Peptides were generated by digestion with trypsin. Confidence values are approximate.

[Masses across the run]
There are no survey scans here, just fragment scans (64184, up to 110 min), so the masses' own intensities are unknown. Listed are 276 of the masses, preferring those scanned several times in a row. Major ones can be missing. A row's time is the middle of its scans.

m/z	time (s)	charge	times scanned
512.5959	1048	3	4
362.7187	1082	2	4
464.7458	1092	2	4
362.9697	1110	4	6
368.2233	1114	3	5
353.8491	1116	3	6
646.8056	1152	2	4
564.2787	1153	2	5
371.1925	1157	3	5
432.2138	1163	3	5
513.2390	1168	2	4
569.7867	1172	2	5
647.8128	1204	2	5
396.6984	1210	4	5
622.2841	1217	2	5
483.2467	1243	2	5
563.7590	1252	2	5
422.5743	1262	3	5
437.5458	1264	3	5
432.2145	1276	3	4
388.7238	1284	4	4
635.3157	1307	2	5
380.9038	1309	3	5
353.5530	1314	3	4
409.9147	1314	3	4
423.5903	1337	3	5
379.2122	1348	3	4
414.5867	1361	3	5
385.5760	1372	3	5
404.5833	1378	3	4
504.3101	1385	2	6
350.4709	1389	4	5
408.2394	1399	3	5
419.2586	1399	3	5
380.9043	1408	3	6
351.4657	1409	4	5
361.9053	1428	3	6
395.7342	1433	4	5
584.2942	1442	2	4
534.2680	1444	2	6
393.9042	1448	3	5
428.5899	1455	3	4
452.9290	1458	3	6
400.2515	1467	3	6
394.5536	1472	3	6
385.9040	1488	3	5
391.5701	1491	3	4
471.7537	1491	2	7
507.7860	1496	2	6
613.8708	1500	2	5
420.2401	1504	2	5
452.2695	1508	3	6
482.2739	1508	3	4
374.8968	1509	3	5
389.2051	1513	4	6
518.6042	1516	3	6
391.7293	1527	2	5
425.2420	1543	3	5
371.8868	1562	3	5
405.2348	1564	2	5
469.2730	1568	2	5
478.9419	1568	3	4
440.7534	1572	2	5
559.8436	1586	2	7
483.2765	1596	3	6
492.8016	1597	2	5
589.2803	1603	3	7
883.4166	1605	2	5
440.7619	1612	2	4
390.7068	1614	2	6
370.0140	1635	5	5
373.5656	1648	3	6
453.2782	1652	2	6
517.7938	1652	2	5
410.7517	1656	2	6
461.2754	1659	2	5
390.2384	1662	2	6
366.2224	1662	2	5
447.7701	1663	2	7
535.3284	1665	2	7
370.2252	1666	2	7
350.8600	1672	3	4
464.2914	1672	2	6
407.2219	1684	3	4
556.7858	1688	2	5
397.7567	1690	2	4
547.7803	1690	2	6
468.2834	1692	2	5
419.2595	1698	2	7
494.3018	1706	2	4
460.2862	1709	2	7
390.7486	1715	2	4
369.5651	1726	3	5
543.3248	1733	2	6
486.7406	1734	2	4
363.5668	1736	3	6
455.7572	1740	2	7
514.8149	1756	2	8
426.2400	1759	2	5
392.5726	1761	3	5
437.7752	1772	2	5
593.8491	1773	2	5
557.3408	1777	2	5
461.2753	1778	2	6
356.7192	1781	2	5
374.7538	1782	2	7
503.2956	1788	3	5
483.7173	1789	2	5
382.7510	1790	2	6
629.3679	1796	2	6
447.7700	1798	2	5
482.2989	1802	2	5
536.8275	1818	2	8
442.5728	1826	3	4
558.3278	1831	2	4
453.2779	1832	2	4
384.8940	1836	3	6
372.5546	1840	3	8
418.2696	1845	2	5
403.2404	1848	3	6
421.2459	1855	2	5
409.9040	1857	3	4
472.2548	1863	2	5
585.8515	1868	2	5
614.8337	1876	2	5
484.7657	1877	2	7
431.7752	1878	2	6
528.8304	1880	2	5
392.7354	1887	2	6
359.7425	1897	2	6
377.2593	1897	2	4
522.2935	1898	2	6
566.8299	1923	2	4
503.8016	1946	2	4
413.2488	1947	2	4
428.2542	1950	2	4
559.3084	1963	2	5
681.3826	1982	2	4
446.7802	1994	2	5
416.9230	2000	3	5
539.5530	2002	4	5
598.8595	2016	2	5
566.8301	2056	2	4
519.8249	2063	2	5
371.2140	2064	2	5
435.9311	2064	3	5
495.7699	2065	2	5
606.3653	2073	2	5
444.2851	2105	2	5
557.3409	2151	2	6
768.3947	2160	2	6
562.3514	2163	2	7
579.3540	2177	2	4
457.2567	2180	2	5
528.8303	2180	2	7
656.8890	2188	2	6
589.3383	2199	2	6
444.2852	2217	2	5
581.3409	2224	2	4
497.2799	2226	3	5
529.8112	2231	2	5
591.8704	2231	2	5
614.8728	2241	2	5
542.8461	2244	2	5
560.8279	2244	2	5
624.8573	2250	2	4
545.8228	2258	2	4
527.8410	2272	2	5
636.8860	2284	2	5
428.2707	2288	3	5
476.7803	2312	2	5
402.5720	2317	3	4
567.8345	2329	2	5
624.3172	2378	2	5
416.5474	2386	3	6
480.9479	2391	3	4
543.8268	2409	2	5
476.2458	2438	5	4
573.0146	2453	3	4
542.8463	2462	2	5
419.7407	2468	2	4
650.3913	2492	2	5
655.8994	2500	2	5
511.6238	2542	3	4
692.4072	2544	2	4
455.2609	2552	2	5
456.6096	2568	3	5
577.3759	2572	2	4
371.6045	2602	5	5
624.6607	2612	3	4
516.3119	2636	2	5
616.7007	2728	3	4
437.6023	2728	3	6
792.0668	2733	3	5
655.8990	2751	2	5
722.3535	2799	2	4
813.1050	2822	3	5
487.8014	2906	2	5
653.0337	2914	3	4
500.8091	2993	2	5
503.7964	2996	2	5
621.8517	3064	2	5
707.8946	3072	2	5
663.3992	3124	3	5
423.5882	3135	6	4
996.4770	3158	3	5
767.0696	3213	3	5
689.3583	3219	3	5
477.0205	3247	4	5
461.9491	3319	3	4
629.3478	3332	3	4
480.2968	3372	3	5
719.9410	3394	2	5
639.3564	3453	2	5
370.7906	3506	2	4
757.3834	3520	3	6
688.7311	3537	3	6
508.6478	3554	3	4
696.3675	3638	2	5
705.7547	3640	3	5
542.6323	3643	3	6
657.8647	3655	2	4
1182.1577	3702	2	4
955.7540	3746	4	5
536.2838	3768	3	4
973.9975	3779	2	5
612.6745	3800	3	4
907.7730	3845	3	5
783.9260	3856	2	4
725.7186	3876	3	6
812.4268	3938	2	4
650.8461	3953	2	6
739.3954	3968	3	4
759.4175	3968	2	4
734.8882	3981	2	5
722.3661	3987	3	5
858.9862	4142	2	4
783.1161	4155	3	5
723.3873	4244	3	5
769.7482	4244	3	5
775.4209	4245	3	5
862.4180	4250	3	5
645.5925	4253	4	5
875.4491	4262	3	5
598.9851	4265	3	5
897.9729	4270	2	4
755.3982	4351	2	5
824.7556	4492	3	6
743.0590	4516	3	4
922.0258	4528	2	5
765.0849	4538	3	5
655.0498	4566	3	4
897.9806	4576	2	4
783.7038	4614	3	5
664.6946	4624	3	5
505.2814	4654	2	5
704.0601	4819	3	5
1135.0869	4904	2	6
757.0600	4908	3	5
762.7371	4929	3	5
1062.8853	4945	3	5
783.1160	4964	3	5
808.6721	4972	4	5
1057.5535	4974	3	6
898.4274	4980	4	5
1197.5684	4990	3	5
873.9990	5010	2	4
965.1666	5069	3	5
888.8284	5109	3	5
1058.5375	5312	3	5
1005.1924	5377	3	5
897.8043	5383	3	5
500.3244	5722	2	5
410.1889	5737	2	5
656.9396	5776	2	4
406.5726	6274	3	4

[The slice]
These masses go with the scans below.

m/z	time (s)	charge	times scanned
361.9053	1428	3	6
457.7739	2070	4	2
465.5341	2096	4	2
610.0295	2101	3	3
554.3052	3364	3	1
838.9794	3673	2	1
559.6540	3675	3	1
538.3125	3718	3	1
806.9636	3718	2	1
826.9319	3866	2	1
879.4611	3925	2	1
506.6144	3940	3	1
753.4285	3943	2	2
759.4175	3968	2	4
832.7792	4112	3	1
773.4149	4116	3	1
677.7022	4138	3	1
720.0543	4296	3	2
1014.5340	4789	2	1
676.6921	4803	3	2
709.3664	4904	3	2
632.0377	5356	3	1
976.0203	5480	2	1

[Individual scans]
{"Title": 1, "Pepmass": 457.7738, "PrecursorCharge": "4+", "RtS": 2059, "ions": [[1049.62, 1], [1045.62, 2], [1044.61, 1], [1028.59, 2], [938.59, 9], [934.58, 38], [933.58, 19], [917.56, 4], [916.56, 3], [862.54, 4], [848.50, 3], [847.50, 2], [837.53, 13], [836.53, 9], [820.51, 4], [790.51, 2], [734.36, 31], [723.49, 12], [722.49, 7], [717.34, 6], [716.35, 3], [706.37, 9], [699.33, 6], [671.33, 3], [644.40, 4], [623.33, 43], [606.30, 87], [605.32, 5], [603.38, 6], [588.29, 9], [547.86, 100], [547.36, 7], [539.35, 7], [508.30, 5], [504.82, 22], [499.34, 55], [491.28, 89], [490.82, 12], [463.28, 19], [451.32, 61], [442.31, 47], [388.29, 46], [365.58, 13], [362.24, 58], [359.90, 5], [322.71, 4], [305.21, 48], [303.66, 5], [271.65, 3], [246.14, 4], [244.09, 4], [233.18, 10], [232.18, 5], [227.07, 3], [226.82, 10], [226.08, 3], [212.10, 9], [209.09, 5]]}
Annotation: 451.32 = y1 +K[TMTpro] | 442.31 = y2²⁺ +K[TMTpro] | 499.34 = y3²⁺ +N | 547.86 = y4²⁺ +P | 365.58 = y4³⁺ | 362.24 = b1 +[TMTpro]-G | 491.28 = b2 +E | 606.30 = b3 +D | 734.36 = b4 +Q | 490.82 = y3-NH3²⁺ | 539.35 = y4-NH3²⁺ | 603.38 = y5-NH3²⁺ | 588.29 = b3-H2O | 716.35 = b4-H2O | 717.34 = b4-NH3 | 463.28 = a2 | 706.37 = a4 | 212.10 = internal PN | 244.09 = internal DQ | 547.36 = internal NK[TMTpro] | 644.40 = internal PNK[TMTpro] | 305.21 = tag ion
Match: [TMTpro]-GEDQPNK[TMTpro]K[TMTpro], probability 0.99

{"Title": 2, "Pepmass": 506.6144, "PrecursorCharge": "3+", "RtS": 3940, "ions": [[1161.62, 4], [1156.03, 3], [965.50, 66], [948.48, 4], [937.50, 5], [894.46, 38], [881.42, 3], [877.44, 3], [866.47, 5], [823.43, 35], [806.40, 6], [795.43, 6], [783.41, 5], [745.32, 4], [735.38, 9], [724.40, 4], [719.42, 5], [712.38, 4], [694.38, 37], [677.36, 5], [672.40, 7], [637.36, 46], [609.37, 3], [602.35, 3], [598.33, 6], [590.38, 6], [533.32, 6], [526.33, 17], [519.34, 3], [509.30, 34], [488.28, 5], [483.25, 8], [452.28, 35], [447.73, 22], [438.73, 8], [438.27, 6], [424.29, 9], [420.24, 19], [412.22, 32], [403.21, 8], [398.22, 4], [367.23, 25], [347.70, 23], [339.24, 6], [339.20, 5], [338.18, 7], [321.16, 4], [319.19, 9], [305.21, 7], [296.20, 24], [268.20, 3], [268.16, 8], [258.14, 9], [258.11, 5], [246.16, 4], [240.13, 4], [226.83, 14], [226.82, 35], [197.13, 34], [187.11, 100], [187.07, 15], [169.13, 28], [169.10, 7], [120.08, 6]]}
Annotation: 187.11 = y2 +PA | 258.14 = y3 +A | 452.28 = b1 +[TMTpro]-F | 509.30 = b2 +G | 637.36 = b3 +Q | 694.38 = b4 +G | 823.43 = b5 +E | 894.46 = b6 +A | 965.50 = b7 +A | 1161.62 = b9 +PV | 169.10 = y2-H2O | 240.13 = y3-H2O | 339.20 = y4-H2O | 677.36 = b4-NH3 | 806.40 = b5-NH3 | 877.44 = b6-NH3 | 948.48 = b7-NH3 | 424.29 = a1 | 609.37 = a3 | 795.43 = a5 | 866.47 = a6 | 937.50 = a7 | 169.13 = internal PV-CO | 187.07 = internal GE | 197.13 = internal PV | 258.11 = internal GEA | 268.16 = internal APV | 296.20 = internal PVV | 367.23 = internal APVV | 120.08 = immonium F | 305.21 = tag ion
Match: [TMTpro]-FGQGEAAPVVAPA, probability 0.99

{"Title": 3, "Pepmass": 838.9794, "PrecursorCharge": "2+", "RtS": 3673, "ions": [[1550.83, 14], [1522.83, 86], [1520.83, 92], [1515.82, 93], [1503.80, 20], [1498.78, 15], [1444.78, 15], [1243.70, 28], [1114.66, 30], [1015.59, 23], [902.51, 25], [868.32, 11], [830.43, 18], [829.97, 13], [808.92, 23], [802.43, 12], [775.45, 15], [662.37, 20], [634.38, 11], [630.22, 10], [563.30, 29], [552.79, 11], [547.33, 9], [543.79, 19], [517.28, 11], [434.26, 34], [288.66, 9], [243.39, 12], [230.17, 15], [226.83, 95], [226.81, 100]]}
Annotation: 902.51 = y9 | 1015.59 = y10 +L | 1114.66 = y11 +V | 1243.70 = y12 +E | 434.26 = b1 +[TMTpro]-E | 563.30 = b2 +E | 662.37 = b3 +V | 775.45 = b4 +L | 634.38 = a3 | 829.97 = prec-H2O²⁺
Match: [TMTpro]-EEVLGNSAVIVSR, probability 0.90

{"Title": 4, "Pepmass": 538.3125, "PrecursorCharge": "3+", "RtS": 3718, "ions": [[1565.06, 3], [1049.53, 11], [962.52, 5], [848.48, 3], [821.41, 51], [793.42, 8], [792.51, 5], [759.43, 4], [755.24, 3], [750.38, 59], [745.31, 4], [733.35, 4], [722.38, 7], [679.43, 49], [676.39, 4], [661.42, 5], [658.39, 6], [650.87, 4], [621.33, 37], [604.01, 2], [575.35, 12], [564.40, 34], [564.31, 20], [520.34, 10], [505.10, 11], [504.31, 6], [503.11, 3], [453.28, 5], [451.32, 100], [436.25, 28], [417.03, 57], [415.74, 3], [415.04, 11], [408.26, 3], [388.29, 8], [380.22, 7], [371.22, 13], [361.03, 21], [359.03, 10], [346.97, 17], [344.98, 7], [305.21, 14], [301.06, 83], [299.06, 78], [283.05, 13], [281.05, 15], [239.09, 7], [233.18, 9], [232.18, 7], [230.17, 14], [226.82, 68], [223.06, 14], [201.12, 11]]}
Annotation: 451.32 = y1 +K[TMTpro] | 564.40 = y2 +I | 679.43 = y3 +D | 792.51 = y4 +I | 436.25 = b1 +[TMTpro]-M | 564.31 = b2 +Q | 621.33 = b3 +G | 750.38 = b4 +E | 821.41 = b5 +A | 1049.53 = b7 +ID | 661.42 = y3-H2O | 733.35 = b4-NH3 | 408.26 = a1 | 722.38 = a4 | 793.42 = a5 | 305.21 = tag ion
Match: [TMTpro]-MQGEAIDIK[TMTpro], probability 0.99

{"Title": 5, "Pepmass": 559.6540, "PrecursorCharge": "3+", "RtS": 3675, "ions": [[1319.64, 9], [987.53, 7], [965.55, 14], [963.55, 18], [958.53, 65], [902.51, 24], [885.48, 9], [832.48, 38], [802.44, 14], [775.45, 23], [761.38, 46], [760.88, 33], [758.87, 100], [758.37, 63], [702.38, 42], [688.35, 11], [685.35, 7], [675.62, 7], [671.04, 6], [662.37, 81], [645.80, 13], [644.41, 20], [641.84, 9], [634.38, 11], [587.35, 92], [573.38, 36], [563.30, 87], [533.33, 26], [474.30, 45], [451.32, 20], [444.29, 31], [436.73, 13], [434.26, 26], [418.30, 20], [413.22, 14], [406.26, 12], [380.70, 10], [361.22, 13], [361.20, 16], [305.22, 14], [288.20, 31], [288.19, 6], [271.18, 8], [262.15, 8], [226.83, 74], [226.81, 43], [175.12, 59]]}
Same neutral mass as scan 3, at another charge and at about the same time. The peaks in common include scan 3's b1, b2, b3, b4 and y9.
Annotation: 175.12 = y1 +R | 262.15 = y2 +S | 361.22 = y3 +V | 474.30 = y4 +I | 573.38 = y5 +V | 644.41 = y6 +A | 902.51 = y9 +GNS | 434.26 = b1 +[TMTpro]-E | 563.30 = b2 +E | 662.37 = b3 +V | 775.45 = b4 +L | 832.48 = b5 +G | 885.48 = y9-NH3 | 406.26 = a1 | 634.38 = a3 | 305.22 = tag ion
Match: [TMTpro]-EEVLGNSAVIVSR, probability 0.99

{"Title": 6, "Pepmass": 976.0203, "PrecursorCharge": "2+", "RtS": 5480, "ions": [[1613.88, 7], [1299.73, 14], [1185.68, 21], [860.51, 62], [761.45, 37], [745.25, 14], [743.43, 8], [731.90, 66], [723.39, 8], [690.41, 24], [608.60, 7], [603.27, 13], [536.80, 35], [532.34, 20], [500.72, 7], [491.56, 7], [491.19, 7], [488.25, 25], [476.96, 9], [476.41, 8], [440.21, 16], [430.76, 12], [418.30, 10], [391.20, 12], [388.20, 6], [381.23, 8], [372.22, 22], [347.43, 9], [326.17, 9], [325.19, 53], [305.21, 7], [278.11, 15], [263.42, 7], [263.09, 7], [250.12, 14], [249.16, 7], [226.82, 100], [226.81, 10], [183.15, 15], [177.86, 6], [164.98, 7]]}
Annotation: 263.09 = y2 +DE | 418.30 = b1 +[TMTpro]-I | 532.34 = b2 +N | 690.41 = b4 +GT | 761.45 = b5 +A | 860.51 = b6 +V | 1185.68 = b9 +DPI | 743.43 = b5-H2O | 325.19 = internal PIN | 326.17 = internal DPI | 391.20 = internal INY | 440.21 = internal DPIN | 488.25 = internal PINY | 305.21 = tag ion
Match: [TMTpro]-INGTAVDPINYILDE, probability 0.99

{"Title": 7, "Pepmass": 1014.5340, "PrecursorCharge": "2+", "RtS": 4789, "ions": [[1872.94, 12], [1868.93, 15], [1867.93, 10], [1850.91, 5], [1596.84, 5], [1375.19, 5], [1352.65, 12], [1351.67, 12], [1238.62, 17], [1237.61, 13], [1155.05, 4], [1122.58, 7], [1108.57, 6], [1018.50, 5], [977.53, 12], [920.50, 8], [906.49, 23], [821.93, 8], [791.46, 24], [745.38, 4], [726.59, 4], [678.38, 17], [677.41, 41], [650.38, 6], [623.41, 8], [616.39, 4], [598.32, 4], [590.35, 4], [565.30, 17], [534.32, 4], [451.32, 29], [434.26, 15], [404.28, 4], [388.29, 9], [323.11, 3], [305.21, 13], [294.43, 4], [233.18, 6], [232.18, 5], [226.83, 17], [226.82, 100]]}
Annotation: 451.32 = y1 +K[TMTpro] | 677.41 = y3 +PE | 920.50 = y5 +EN | 1122.58 = y7 +AM | 434.26 = b1 +[TMTpro]-E | 565.30 = b2 +M | 678.38 = b3 +L | 791.46 = b4 +L | 906.49 = b5 +D | 977.53 = b6 +A | 1108.57 = b7 +M | 1237.61 = b8 +E | 1351.67 = b9 +N | 650.38 = a3 | 305.21 = tag ion | 1238.62 = b8 M+1
Match: [TMTpro]-EMLLDAMENPEK[TMTpro], probability 0.99

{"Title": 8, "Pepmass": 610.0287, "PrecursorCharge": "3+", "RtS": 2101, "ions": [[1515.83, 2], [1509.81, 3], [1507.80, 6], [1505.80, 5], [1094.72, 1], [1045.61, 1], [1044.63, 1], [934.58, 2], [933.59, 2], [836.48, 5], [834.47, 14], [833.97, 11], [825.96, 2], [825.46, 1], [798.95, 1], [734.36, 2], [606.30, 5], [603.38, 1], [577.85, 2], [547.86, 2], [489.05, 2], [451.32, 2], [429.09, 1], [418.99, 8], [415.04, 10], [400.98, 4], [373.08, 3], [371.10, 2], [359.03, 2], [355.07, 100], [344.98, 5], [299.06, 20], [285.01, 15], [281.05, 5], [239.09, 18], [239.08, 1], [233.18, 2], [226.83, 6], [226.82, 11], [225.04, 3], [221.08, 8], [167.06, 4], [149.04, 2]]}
Same neutral mass as scan 1, in a different charge state. Shared peaks include scan 1's b3, b4, y1 and y4²⁺.
Annotation: 451.32 = y1 +K[TMTpro] | 1094.72 = y4 +PNK[TMTpro] | 547.86 = y4²⁺ | 606.30 = b3 +[TMTpro]-GED | 734.36 = b4 +Q | 603.38 = y5-NH3²⁺
Match: [TMTpro]-GEDQPNK[TMTpro]K[TMTpro], probability 0.90

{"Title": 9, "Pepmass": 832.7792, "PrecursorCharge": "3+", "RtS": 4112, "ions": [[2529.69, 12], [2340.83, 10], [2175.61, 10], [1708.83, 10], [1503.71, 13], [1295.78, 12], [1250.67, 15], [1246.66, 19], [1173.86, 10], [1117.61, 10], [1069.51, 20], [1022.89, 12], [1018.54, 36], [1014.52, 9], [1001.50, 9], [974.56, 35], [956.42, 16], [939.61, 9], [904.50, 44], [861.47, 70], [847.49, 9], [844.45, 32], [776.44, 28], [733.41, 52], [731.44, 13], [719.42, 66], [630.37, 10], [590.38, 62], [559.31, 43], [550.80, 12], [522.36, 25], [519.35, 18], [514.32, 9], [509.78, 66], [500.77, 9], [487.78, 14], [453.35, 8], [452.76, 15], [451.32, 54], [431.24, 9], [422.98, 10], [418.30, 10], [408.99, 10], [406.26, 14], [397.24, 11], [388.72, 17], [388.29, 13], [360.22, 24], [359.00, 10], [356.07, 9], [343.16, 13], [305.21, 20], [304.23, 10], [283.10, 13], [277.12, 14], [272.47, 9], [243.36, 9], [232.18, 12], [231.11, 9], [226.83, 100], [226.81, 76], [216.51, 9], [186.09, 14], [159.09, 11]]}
Annotation: 451.32 = y1 +K[TMTpro] | 733.41 = y4 +D[Dehydrated]GQ | 861.47 = y5 +Q | 431.24 = y5²⁺ | 974.56 = y6 +I | 487.78 = y6²⁺ | 1250.67 = y8 +FE | 406.26 = b1 +[TMTpro]-T | 519.35 = b2 +L | 590.38 = b3 +A | 719.42 = b4 +E | 776.44 = b5 +G | 904.50 = b6 +Q | 1018.54 = b7 +N | 1117.61 = b8 +V | 1246.66 = b9 +E | 844.45 = y5-NH3 | 186.09 = internal GQ | 277.12 = internal EF | 283.10 = internal QD[Dehydrated]G | 343.16 = internal NVE | 305.21 = tag ion
Match: [TMTpro]-TLAEGQNVEFEIQD[Dehydrated]GQK[TMTpro], probability 0.85; alternatively something else, probability 0.15

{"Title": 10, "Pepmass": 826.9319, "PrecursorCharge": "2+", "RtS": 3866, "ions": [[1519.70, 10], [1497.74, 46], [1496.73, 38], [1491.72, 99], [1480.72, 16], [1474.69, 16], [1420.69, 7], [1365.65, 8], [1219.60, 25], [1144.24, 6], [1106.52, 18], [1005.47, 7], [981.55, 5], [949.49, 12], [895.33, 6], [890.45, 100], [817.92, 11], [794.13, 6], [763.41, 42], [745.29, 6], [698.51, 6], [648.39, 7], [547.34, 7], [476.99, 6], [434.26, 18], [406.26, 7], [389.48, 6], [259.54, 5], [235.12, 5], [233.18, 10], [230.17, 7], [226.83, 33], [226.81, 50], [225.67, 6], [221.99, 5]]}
Annotation: 890.45 = y7 | 1005.47 = y8 +D | 1106.52 = y9 +T | 1219.60 = y10 +L | 434.26 = b1 +[TMTpro]-E | 547.34 = b2 +L | 648.39 = b3 +T | 763.41 = b4 +D | 949.49 = b5 +W | 1365.65 = b9 | 406.26 = a1 | 817.92 = prec-H2O²⁺
Match: [TMTpro]-ELTDWSNTNLR, probability 0.99

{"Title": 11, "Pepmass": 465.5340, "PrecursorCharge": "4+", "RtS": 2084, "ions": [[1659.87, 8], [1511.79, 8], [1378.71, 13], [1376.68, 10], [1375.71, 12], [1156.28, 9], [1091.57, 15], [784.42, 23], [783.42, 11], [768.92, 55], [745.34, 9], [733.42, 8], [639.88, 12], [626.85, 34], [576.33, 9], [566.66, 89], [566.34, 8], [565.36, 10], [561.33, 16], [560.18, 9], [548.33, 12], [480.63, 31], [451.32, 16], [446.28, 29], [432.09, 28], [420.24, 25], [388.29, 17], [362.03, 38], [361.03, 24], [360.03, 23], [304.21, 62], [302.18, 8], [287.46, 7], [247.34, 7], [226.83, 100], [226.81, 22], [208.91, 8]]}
Annotation: none made
Match: no peptide assigned

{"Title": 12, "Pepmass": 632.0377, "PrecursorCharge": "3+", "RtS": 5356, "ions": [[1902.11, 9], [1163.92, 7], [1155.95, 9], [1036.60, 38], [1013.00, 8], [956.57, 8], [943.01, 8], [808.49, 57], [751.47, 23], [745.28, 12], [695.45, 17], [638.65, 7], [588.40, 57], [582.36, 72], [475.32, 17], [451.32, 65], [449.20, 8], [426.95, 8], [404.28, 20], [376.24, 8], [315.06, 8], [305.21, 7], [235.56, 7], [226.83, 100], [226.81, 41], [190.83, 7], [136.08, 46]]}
Annotation: 451.32 = y1 +K[TMTpro] | 582.36 = y2 +M | 695.45 = y3 +L | 404.28 = b1 +[TMTpro]-V | 475.32 = b2 +A | 588.40 = b3 +L | 751.47 = b4 +Y | 808.49 = b5 +G | 1036.60 = b7 +ID | 449.20 = internal YGID | 136.08 = immonium Y | 305.21 = tag ion
Match: [TMTpro]-VALYGIDYLMK[TMTpro], probability 0.99

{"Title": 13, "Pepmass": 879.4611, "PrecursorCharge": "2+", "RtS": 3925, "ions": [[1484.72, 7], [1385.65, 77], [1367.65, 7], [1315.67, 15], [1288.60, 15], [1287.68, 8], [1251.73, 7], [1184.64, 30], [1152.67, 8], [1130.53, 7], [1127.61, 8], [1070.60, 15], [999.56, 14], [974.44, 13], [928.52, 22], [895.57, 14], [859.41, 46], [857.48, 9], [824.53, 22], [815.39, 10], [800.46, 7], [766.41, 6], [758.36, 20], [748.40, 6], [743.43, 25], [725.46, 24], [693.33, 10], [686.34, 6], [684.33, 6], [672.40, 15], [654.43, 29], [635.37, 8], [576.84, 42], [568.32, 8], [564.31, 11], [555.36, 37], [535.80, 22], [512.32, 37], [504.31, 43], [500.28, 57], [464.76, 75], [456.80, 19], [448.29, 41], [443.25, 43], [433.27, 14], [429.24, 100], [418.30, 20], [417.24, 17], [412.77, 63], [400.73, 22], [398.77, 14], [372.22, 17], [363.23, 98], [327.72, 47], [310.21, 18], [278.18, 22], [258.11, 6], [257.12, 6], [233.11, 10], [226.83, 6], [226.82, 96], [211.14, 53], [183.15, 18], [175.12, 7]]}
Annotation: 233.11 = y2 +VD | 443.25 = y4 +PL | 433.27 = b2 +[TMTpro]-GA | 504.31 = b3 +A | 672.40 = b5 +PA | 743.43 = b6 +A | 800.46 = b7 +G | 857.48 = b8 +G | 928.52 = b9 +A | 999.56 = b10 +A | 1070.60 = b11 +A | 1127.61 = b12 +G | 1184.64 = b13 +G | 1315.67 = b14 +M | 1287.68 = a14
Match: [TMTpro]-GAAPAAGGAAAGGMPLVD, probability 0.99

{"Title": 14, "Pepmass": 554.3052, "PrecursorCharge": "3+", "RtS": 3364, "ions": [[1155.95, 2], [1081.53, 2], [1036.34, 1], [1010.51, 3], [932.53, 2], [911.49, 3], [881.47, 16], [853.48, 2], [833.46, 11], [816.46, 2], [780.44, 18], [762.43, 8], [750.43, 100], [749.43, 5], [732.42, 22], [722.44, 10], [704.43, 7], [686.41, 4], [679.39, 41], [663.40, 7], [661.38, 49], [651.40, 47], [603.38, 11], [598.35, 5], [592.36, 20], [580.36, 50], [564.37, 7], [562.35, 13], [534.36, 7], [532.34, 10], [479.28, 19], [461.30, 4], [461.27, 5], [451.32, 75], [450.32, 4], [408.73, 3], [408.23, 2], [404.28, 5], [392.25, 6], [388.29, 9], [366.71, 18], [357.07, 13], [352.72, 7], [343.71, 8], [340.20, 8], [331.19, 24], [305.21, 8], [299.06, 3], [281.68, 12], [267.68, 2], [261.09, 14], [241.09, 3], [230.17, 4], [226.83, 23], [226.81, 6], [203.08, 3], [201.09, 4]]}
Annotation: 451.32 = y1 +K[TMTpro] | 580.36 = y2 +E | 651.40 = y3 +A | 780.44 = y4 +E | 911.49 = y5 +M | 392.25 = b1 +[TMTpro]-S | 479.28 = b2 +S | 592.36 = b3 +L | 679.39 = b4 +S | 750.43 = b5 +A | 881.47 = b6 +M | 1010.51 = b7 +E | 562.35 = y2-H2O | 281.68 = y2-H2O²⁺ | 762.43 = y4-H2O | 461.27 = b2-H2O | 661.38 = b4-H2O | 732.42 = b5-H2O | 564.37 = a3 | 722.44 = a5 | 853.48 = a6 | 201.09 = internal EA | 203.08 = internal AM | 261.09 = internal ME | 305.21 = tag ion
Match: [TMTpro]-SSLSAMEAEK[TMTpro], probability 0.99
Apparently also in the isolation window: [TMTpro]-VGAATEVEM[Oxidation]K[TMTpro], 3+, precursor 553.65. Ions: 461.30 = b2 | 532.34 = b3 | 598.35 = y2 | 603.38 = b4 | 704.43 = b5 | 833.46 = b6 | 932.53 = b7

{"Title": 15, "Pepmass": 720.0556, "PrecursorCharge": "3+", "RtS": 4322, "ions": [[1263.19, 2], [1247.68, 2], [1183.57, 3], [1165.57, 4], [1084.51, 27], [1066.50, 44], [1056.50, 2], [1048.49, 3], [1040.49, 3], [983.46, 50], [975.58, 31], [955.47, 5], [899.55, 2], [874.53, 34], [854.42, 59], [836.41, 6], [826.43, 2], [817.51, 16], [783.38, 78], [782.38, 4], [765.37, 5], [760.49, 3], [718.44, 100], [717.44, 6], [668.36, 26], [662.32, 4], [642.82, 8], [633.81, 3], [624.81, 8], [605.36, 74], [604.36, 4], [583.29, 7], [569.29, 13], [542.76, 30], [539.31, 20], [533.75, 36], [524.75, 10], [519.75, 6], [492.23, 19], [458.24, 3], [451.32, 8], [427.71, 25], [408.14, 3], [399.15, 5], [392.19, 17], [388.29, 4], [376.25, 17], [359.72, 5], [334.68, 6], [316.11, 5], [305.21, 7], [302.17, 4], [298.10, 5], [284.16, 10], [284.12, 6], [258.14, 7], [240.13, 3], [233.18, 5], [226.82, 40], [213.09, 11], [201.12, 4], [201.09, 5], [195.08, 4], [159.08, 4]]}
Annotation: 451.32 = y1 +K[TMTpro] | 605.36 = y3 +N[Ammonia-loss]G | 718.44 = y4 +I | 359.72 = y4²⁺ | 817.51 = y5 +V | 874.53 = y6 +G | 975.58 = y7 +T | 376.25 = b1 +[TMTpro]-A | 539.31 = b2 +Y | 668.36 = b3 +E | 783.38 = b4 +D | 854.42 = b5 +A | 983.46 = b6 +E | 1084.51 = b7 +T | 1183.57 = b8 +V | 765.37 = b4-H2O | 836.41 = b5-H2O | 1066.50 = b7-H2O | 1165.57 = b8-H2O | 826.43 = a5 | 955.47 = a6 | 159.08 = internal TG | 201.09 = internal AE | 201.12 = internal TV | 240.13 = internal VTG-H2O | 258.14 = internal VTG | 284.16 = internal TVT-H2O | 298.10 = internal EDA-H2O | 302.17 = internal TVT | 316.11 = internal EDA | 408.14 = internal YED | 305.21 = tag ion
Match: [TMTpro]-AYEDAETVTGVIN[Ammonia-loss]GK[TMTpro], probability 0.75; alternatively something else, probability 0.25

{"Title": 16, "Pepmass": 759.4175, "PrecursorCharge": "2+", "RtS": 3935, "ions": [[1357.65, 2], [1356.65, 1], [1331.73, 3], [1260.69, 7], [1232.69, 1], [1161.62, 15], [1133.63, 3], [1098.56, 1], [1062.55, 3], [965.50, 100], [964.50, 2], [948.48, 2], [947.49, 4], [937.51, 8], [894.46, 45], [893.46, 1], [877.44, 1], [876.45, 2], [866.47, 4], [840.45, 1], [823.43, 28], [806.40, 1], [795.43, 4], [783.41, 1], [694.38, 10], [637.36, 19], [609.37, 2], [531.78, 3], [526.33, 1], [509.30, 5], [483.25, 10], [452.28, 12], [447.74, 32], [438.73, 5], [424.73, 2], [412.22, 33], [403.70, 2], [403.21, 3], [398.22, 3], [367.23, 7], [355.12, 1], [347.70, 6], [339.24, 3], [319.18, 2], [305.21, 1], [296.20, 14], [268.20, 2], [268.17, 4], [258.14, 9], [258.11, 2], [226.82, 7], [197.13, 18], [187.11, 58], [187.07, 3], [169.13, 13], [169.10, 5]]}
Same neutral mass as scan 2, in a different charge state and at about the same time. The peaks in common include that scan's b3, b4, b5, b6, b7, b9, y2 and y3.
Annotation: 187.11 = y2 +PA | 258.14 = y3 +A | 452.28 = b1 +[TMTpro]-F | 509.30 = b2 +G | 637.36 = b3 +Q | 694.38 = b4 +G | 823.43 = b5 +E | 894.46 = b6 +A | 965.50 = b7 +A | 1062.55 = b8 +P | 1161.62 = b9 +V | 1260.69 = b10 +V | 1331.73 = b11 +A | 169.10 = y2-H2O | 806.40 = b5-NH3 | 876.45 = b6-H2O | 877.44 = b6-NH3 | 947.49 = b7-H2O | 948.48 = b7-NH3 | 609.37 = a3 | 795.43 = a5 | 866.47 = a6 | 937.51 = a7 | 1133.63 = a9 | 1232.69 = a10 | 169.13 = internal PV-CO | 187.07 = internal GE | 197.13 = internal PV | 258.11 = internal GEA | 268.17 = internal APV | 296.20 = internal PVV | 367.23 = internal APVV | 305.21 = tag ion
Match: [TMTpro]-FGQGEAAPVVAPA, probability 0.99

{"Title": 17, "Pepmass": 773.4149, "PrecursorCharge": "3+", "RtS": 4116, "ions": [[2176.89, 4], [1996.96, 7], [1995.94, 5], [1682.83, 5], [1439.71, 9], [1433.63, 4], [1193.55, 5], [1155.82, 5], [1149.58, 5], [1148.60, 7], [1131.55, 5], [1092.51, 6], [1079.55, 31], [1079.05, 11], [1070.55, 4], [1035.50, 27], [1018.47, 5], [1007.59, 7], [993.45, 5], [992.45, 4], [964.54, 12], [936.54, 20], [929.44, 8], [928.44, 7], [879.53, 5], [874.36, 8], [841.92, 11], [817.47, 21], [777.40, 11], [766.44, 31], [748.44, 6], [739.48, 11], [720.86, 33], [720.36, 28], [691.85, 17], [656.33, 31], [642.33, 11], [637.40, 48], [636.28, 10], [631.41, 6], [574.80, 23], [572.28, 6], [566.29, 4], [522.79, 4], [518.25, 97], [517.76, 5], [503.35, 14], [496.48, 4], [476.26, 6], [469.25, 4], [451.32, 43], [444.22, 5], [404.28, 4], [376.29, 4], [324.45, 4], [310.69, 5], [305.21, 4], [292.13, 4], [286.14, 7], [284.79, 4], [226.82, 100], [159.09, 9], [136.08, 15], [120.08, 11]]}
Annotation: 451.32 = y1 +K[TMTpro] | 637.40 = y2 +W | 766.44 = y3 +E | 879.53 = y4 +I | 936.54 = y5 +G | 1007.59 = y6 +A | 1035.50 = b6 | 518.25 = b6²⁺ | 1148.60 = b7 +I | 574.80 = b7²⁺ | 656.33 = b8²⁺ +Y | 691.85 = b9²⁺ +A | 1439.71 = b10 +G | 720.36 = b10²⁺ | 310.69 = y2-NH3²⁺ | 748.44 = y3-H2O | 1018.47 = b6-NH3 | 1131.55 = b7-NH3 | 566.29 = b7-NH3²⁺ | 292.13 = internal YAG | 136.08 = immonium Y | 159.09 = immonium W | 305.21 = tag ion | 720.86 = b10²⁺ M+1
Match: [TMTpro]-RENSEDIYAGIEWK[TMTpro], probability 0.99

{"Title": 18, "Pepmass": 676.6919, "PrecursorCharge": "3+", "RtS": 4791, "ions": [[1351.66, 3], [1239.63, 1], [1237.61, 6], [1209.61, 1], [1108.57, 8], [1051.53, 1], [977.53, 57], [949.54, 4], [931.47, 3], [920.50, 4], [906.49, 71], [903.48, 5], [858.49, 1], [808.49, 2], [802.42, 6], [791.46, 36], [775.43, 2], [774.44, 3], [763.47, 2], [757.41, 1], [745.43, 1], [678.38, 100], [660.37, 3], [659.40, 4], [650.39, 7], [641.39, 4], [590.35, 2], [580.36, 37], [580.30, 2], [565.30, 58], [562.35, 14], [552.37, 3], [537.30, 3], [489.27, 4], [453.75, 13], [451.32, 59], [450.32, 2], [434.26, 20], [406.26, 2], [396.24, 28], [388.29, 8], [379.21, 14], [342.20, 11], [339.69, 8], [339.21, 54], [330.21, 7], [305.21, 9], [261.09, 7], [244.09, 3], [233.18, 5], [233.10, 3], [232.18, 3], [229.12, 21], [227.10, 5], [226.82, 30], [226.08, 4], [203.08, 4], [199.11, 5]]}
Same neutral mass as scan 7, at another charge and at about the same time. Recurring here: scan 7's b4, b5, b6, b7, b8, b9, y1 and y5.
Annotation: 451.32 = y1 +K[TMTpro] | 580.36 = y2 +E | 339.21 = y3²⁺ +P | 396.24 = y4²⁺ +N | 920.50 = y5 +E | 1051.53 = y6 +M | 434.26 = b1 +[TMTpro]-E | 565.30 = b2 +M | 678.38 = b3 +L | 791.46 = b4 +L | 906.49 = b5 +D | 977.53 = b6 +A | 1108.57 = b7 +M | 1237.61 = b8 +E | 1351.66 = b9 +N | 562.35 = y2-H2O | 659.40 = y3-H2O | 330.21 = y3-H2O²⁺ | 774.44 = y4-NH3 | 903.48 = y5-NH3 | 660.37 = b3-H2O | 406.26 = a1 | 537.30 = a2 | 650.39 = a3 | 763.47 = a4 | 949.54 = a6 | 199.11 = internal PE-CO | 203.08 = internal AM | 226.08 = internal EN-H2O | 227.10 = internal PE | 229.12 = internal LD | 233.10 = internal ME-CO | 244.09 = internal EN | 261.09 = internal ME | 342.20 = internal LLD | 305.21 = tag ion
Match: [TMTpro]-EMLLDAMENPEK[TMTpro], probability 0.99

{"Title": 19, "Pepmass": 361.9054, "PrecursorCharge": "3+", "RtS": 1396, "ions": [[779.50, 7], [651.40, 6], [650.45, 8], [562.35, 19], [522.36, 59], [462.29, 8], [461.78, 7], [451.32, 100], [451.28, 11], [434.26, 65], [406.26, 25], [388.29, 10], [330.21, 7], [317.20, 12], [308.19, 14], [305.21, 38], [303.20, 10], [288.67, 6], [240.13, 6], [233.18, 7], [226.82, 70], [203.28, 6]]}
Annotation: none made
Match: no reliable match

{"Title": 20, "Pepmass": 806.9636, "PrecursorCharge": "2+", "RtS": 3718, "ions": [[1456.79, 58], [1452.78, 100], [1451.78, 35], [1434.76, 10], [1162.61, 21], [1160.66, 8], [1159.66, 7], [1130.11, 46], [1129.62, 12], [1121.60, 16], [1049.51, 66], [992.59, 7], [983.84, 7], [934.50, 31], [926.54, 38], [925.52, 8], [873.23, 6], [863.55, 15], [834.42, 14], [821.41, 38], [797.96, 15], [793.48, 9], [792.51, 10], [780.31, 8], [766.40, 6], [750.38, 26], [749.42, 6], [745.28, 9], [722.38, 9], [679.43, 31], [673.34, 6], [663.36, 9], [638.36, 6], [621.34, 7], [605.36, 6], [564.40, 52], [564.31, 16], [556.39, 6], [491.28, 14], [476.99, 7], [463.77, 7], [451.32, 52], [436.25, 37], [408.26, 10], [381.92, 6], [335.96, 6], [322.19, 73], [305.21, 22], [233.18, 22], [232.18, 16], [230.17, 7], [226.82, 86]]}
The same neutral mass as scan 4, at another charge and at about the same time. The peaks in common include scan 4's b2, b3, b4, b5, y1, y2, y3 and y4.
Annotation: 451.32 = y1 +K[TMTpro] | 564.40 = y2 +I | 679.43 = y3 +D | 792.51 = y4 +I | 863.55 = y5 +A | 992.59 = y6 +E | 436.25 = b1 +[TMTpro]-M | 564.31 = b2 +Q | 621.34 = b3 +G | 750.38 = b4 +E | 821.41 = b5 +A | 934.50 = b6 +I | 1162.61 = b8 +DI | 1159.66 = y8-H2O | 408.26 = a1 | 722.38 = a4 | 797.96 = prec-H2O²⁺ | 305.21 = tag ion | 1160.66 = y8-H2O M+1
Match: [TMTpro]-MQGEAIDIK[TMTpro], probability 0.99

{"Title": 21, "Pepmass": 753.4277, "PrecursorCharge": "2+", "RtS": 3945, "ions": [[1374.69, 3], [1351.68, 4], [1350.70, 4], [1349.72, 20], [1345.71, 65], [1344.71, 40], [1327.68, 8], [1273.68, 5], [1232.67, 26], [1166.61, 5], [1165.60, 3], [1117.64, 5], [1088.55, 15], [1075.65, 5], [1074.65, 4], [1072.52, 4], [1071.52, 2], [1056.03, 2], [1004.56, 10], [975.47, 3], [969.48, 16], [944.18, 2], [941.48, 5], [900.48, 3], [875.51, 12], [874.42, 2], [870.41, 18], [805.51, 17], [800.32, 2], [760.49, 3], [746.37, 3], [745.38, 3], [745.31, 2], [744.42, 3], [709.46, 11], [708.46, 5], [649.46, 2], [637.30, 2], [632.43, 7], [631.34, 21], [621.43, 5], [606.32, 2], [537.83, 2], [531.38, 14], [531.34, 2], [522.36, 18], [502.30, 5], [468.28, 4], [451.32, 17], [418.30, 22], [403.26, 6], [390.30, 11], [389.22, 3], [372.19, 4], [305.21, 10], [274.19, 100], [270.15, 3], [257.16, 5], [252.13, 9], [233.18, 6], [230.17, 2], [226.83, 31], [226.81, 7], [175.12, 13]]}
Annotation: 175.12 = y1 +R | 274.19 = y2 +V | 389.22 = y3 +D | 502.30 = y4 +I | 631.34 = y5 +E | 746.37 = y6 +D | 874.42 = y7 +Q | 975.47 = y8 +T | 1088.55 = y9 +L | 418.30 = b1 +[TMTpro]-I | 531.38 = b2 +L | 632.43 = b3 +T | 760.49 = b4 +Q | 875.51 = b5 +D | 1004.56 = b6 +E | 1117.64 = b7 +I | 1232.67 = b8 +D | 257.16 = y2-NH3 | 372.19 = y3-NH3 | 1071.52 = y9-NH3 | 390.30 = a1 | 744.42 = prec-H2O²⁺ | 305.21 = tag ion
Match: [TMTpro]-ILTQDEIDVR, probability 0.99

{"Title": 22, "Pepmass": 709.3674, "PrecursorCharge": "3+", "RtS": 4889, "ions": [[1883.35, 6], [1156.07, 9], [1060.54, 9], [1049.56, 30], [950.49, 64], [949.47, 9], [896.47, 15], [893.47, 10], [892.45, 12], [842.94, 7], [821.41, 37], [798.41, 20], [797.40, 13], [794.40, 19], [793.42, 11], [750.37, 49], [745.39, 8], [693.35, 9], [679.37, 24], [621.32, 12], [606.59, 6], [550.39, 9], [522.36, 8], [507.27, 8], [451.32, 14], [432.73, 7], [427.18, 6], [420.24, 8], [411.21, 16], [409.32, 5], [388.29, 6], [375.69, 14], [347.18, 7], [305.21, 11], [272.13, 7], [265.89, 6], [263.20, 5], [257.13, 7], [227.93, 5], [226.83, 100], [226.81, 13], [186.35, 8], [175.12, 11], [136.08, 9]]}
Annotation: 175.12 = y1 +R | 679.37 = y5 | 794.40 = y6 +D | 893.47 = y7 +V | 950.49 = y8 +G | 1049.56 = y9 +V | 420.24 = b1 +[TMTpro]-D | 507.27 = b2 +S | 693.35 = b3 +W | 750.37 = b4 +G | 821.41 = b5 +A | 892.45 = b6 +A | 949.47 = b7 +G | 793.42 = a5 | 257.13 = internal AGQ | 272.13 = internal GVD | 136.08 = immonium Y | 305.21 = tag ion
Match: [TMTpro]-DSWGAAGQVGVDYLIN[Deamidated]R, probability 0.90

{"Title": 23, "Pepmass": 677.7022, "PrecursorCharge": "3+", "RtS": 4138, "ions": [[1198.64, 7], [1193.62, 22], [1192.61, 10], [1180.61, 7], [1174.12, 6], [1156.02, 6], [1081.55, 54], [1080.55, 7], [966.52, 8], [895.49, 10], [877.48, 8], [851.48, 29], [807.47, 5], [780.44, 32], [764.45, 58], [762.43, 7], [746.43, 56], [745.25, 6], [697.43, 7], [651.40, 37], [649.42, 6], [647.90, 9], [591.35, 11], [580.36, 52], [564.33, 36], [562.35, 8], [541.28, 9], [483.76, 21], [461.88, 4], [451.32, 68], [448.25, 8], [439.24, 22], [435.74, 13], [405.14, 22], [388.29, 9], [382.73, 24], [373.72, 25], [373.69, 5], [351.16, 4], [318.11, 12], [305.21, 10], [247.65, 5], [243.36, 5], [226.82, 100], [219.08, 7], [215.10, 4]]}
Annotation: 451.32 = y1 +K[TMTpro] | 580.36 = y2 +E | 651.40 = y3 +A | 780.44 = y4 +E | 851.48 = y5 +A | 564.33 = b3 +[TMTpro]-TSA | 764.45 = b5 +LS | 895.49 = b6 +M | 966.52 = b7 +A | 1081.55 = b8 +D | 1180.61 = b9 +V | 562.35 = y2-H2O | 762.43 = y4-H2O | 746.43 = b5-H2O | 877.48 = b6-H2O | 215.10 = internal DV | 219.08 = internal SM | 318.11 = internal MAD | 405.14 = internal SMAD | 305.21 = tag ion
Match: [TMTpro]-TSALSMADVAEAEK[TMTpro], probability 0.99

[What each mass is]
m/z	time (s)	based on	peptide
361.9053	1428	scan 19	no label
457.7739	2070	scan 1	[TMTpro]-GEDQPNK[TMTpro]K[TMTpro]
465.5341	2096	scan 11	no label
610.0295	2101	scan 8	[TMTpro]-GEDQPNK[TMTpro]K[TMTpro]
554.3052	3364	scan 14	[TMTpro]-SSLSAMEAEK[TMTpro]
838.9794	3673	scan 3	[TMTpro]-EEVLGNSAVIVSR
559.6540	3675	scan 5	[TMTpro]-EEVLGNSAVIVSR
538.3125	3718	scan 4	[TMTpro]-MQGEAIDIK[TMTpro]
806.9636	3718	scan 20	[TMTpro]-MQGEAIDIK[TMTpro]
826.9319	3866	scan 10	[TMTpro]-ELTDWSNTNLR
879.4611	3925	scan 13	[TMTpro]-GAAPAAGGAAAGGMPLVD
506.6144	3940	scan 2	[TMTpro]-FGQGEAAPVVAPA
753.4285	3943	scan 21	[TMTpro]-ILTQDEIDVR
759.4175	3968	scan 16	[TMTpro]-FGQGEAAPVVAPA
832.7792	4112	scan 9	[TMTpro]-TLAEGQNVEFEIQD[Dehydrated]GQK[TMTpro]
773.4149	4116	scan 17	[TMTpro]-RENSEDIYAGIEWK[TMTpro]
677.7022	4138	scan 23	[TMTpro]-TSALSMADVAEAEK[TMTpro]
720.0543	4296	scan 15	[TMTpro]-AYEDAETVTGVIN[Ammonia-loss]GK[TMTpro] (uncertain)
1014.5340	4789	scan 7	[TMTpro]-EMLLDAMENPEK[TMTpro]
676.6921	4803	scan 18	[TMTpro]-EMLLDAMENPEK[TMTpro]
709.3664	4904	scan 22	[TMTpro]-DSWGAAGQVGVDYLIN[Deamidated]R
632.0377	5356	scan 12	[TMTpro]-VALYGIDYLMK[TMTpro]
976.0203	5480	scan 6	[TMTpro]-INGTAVDPINYILDE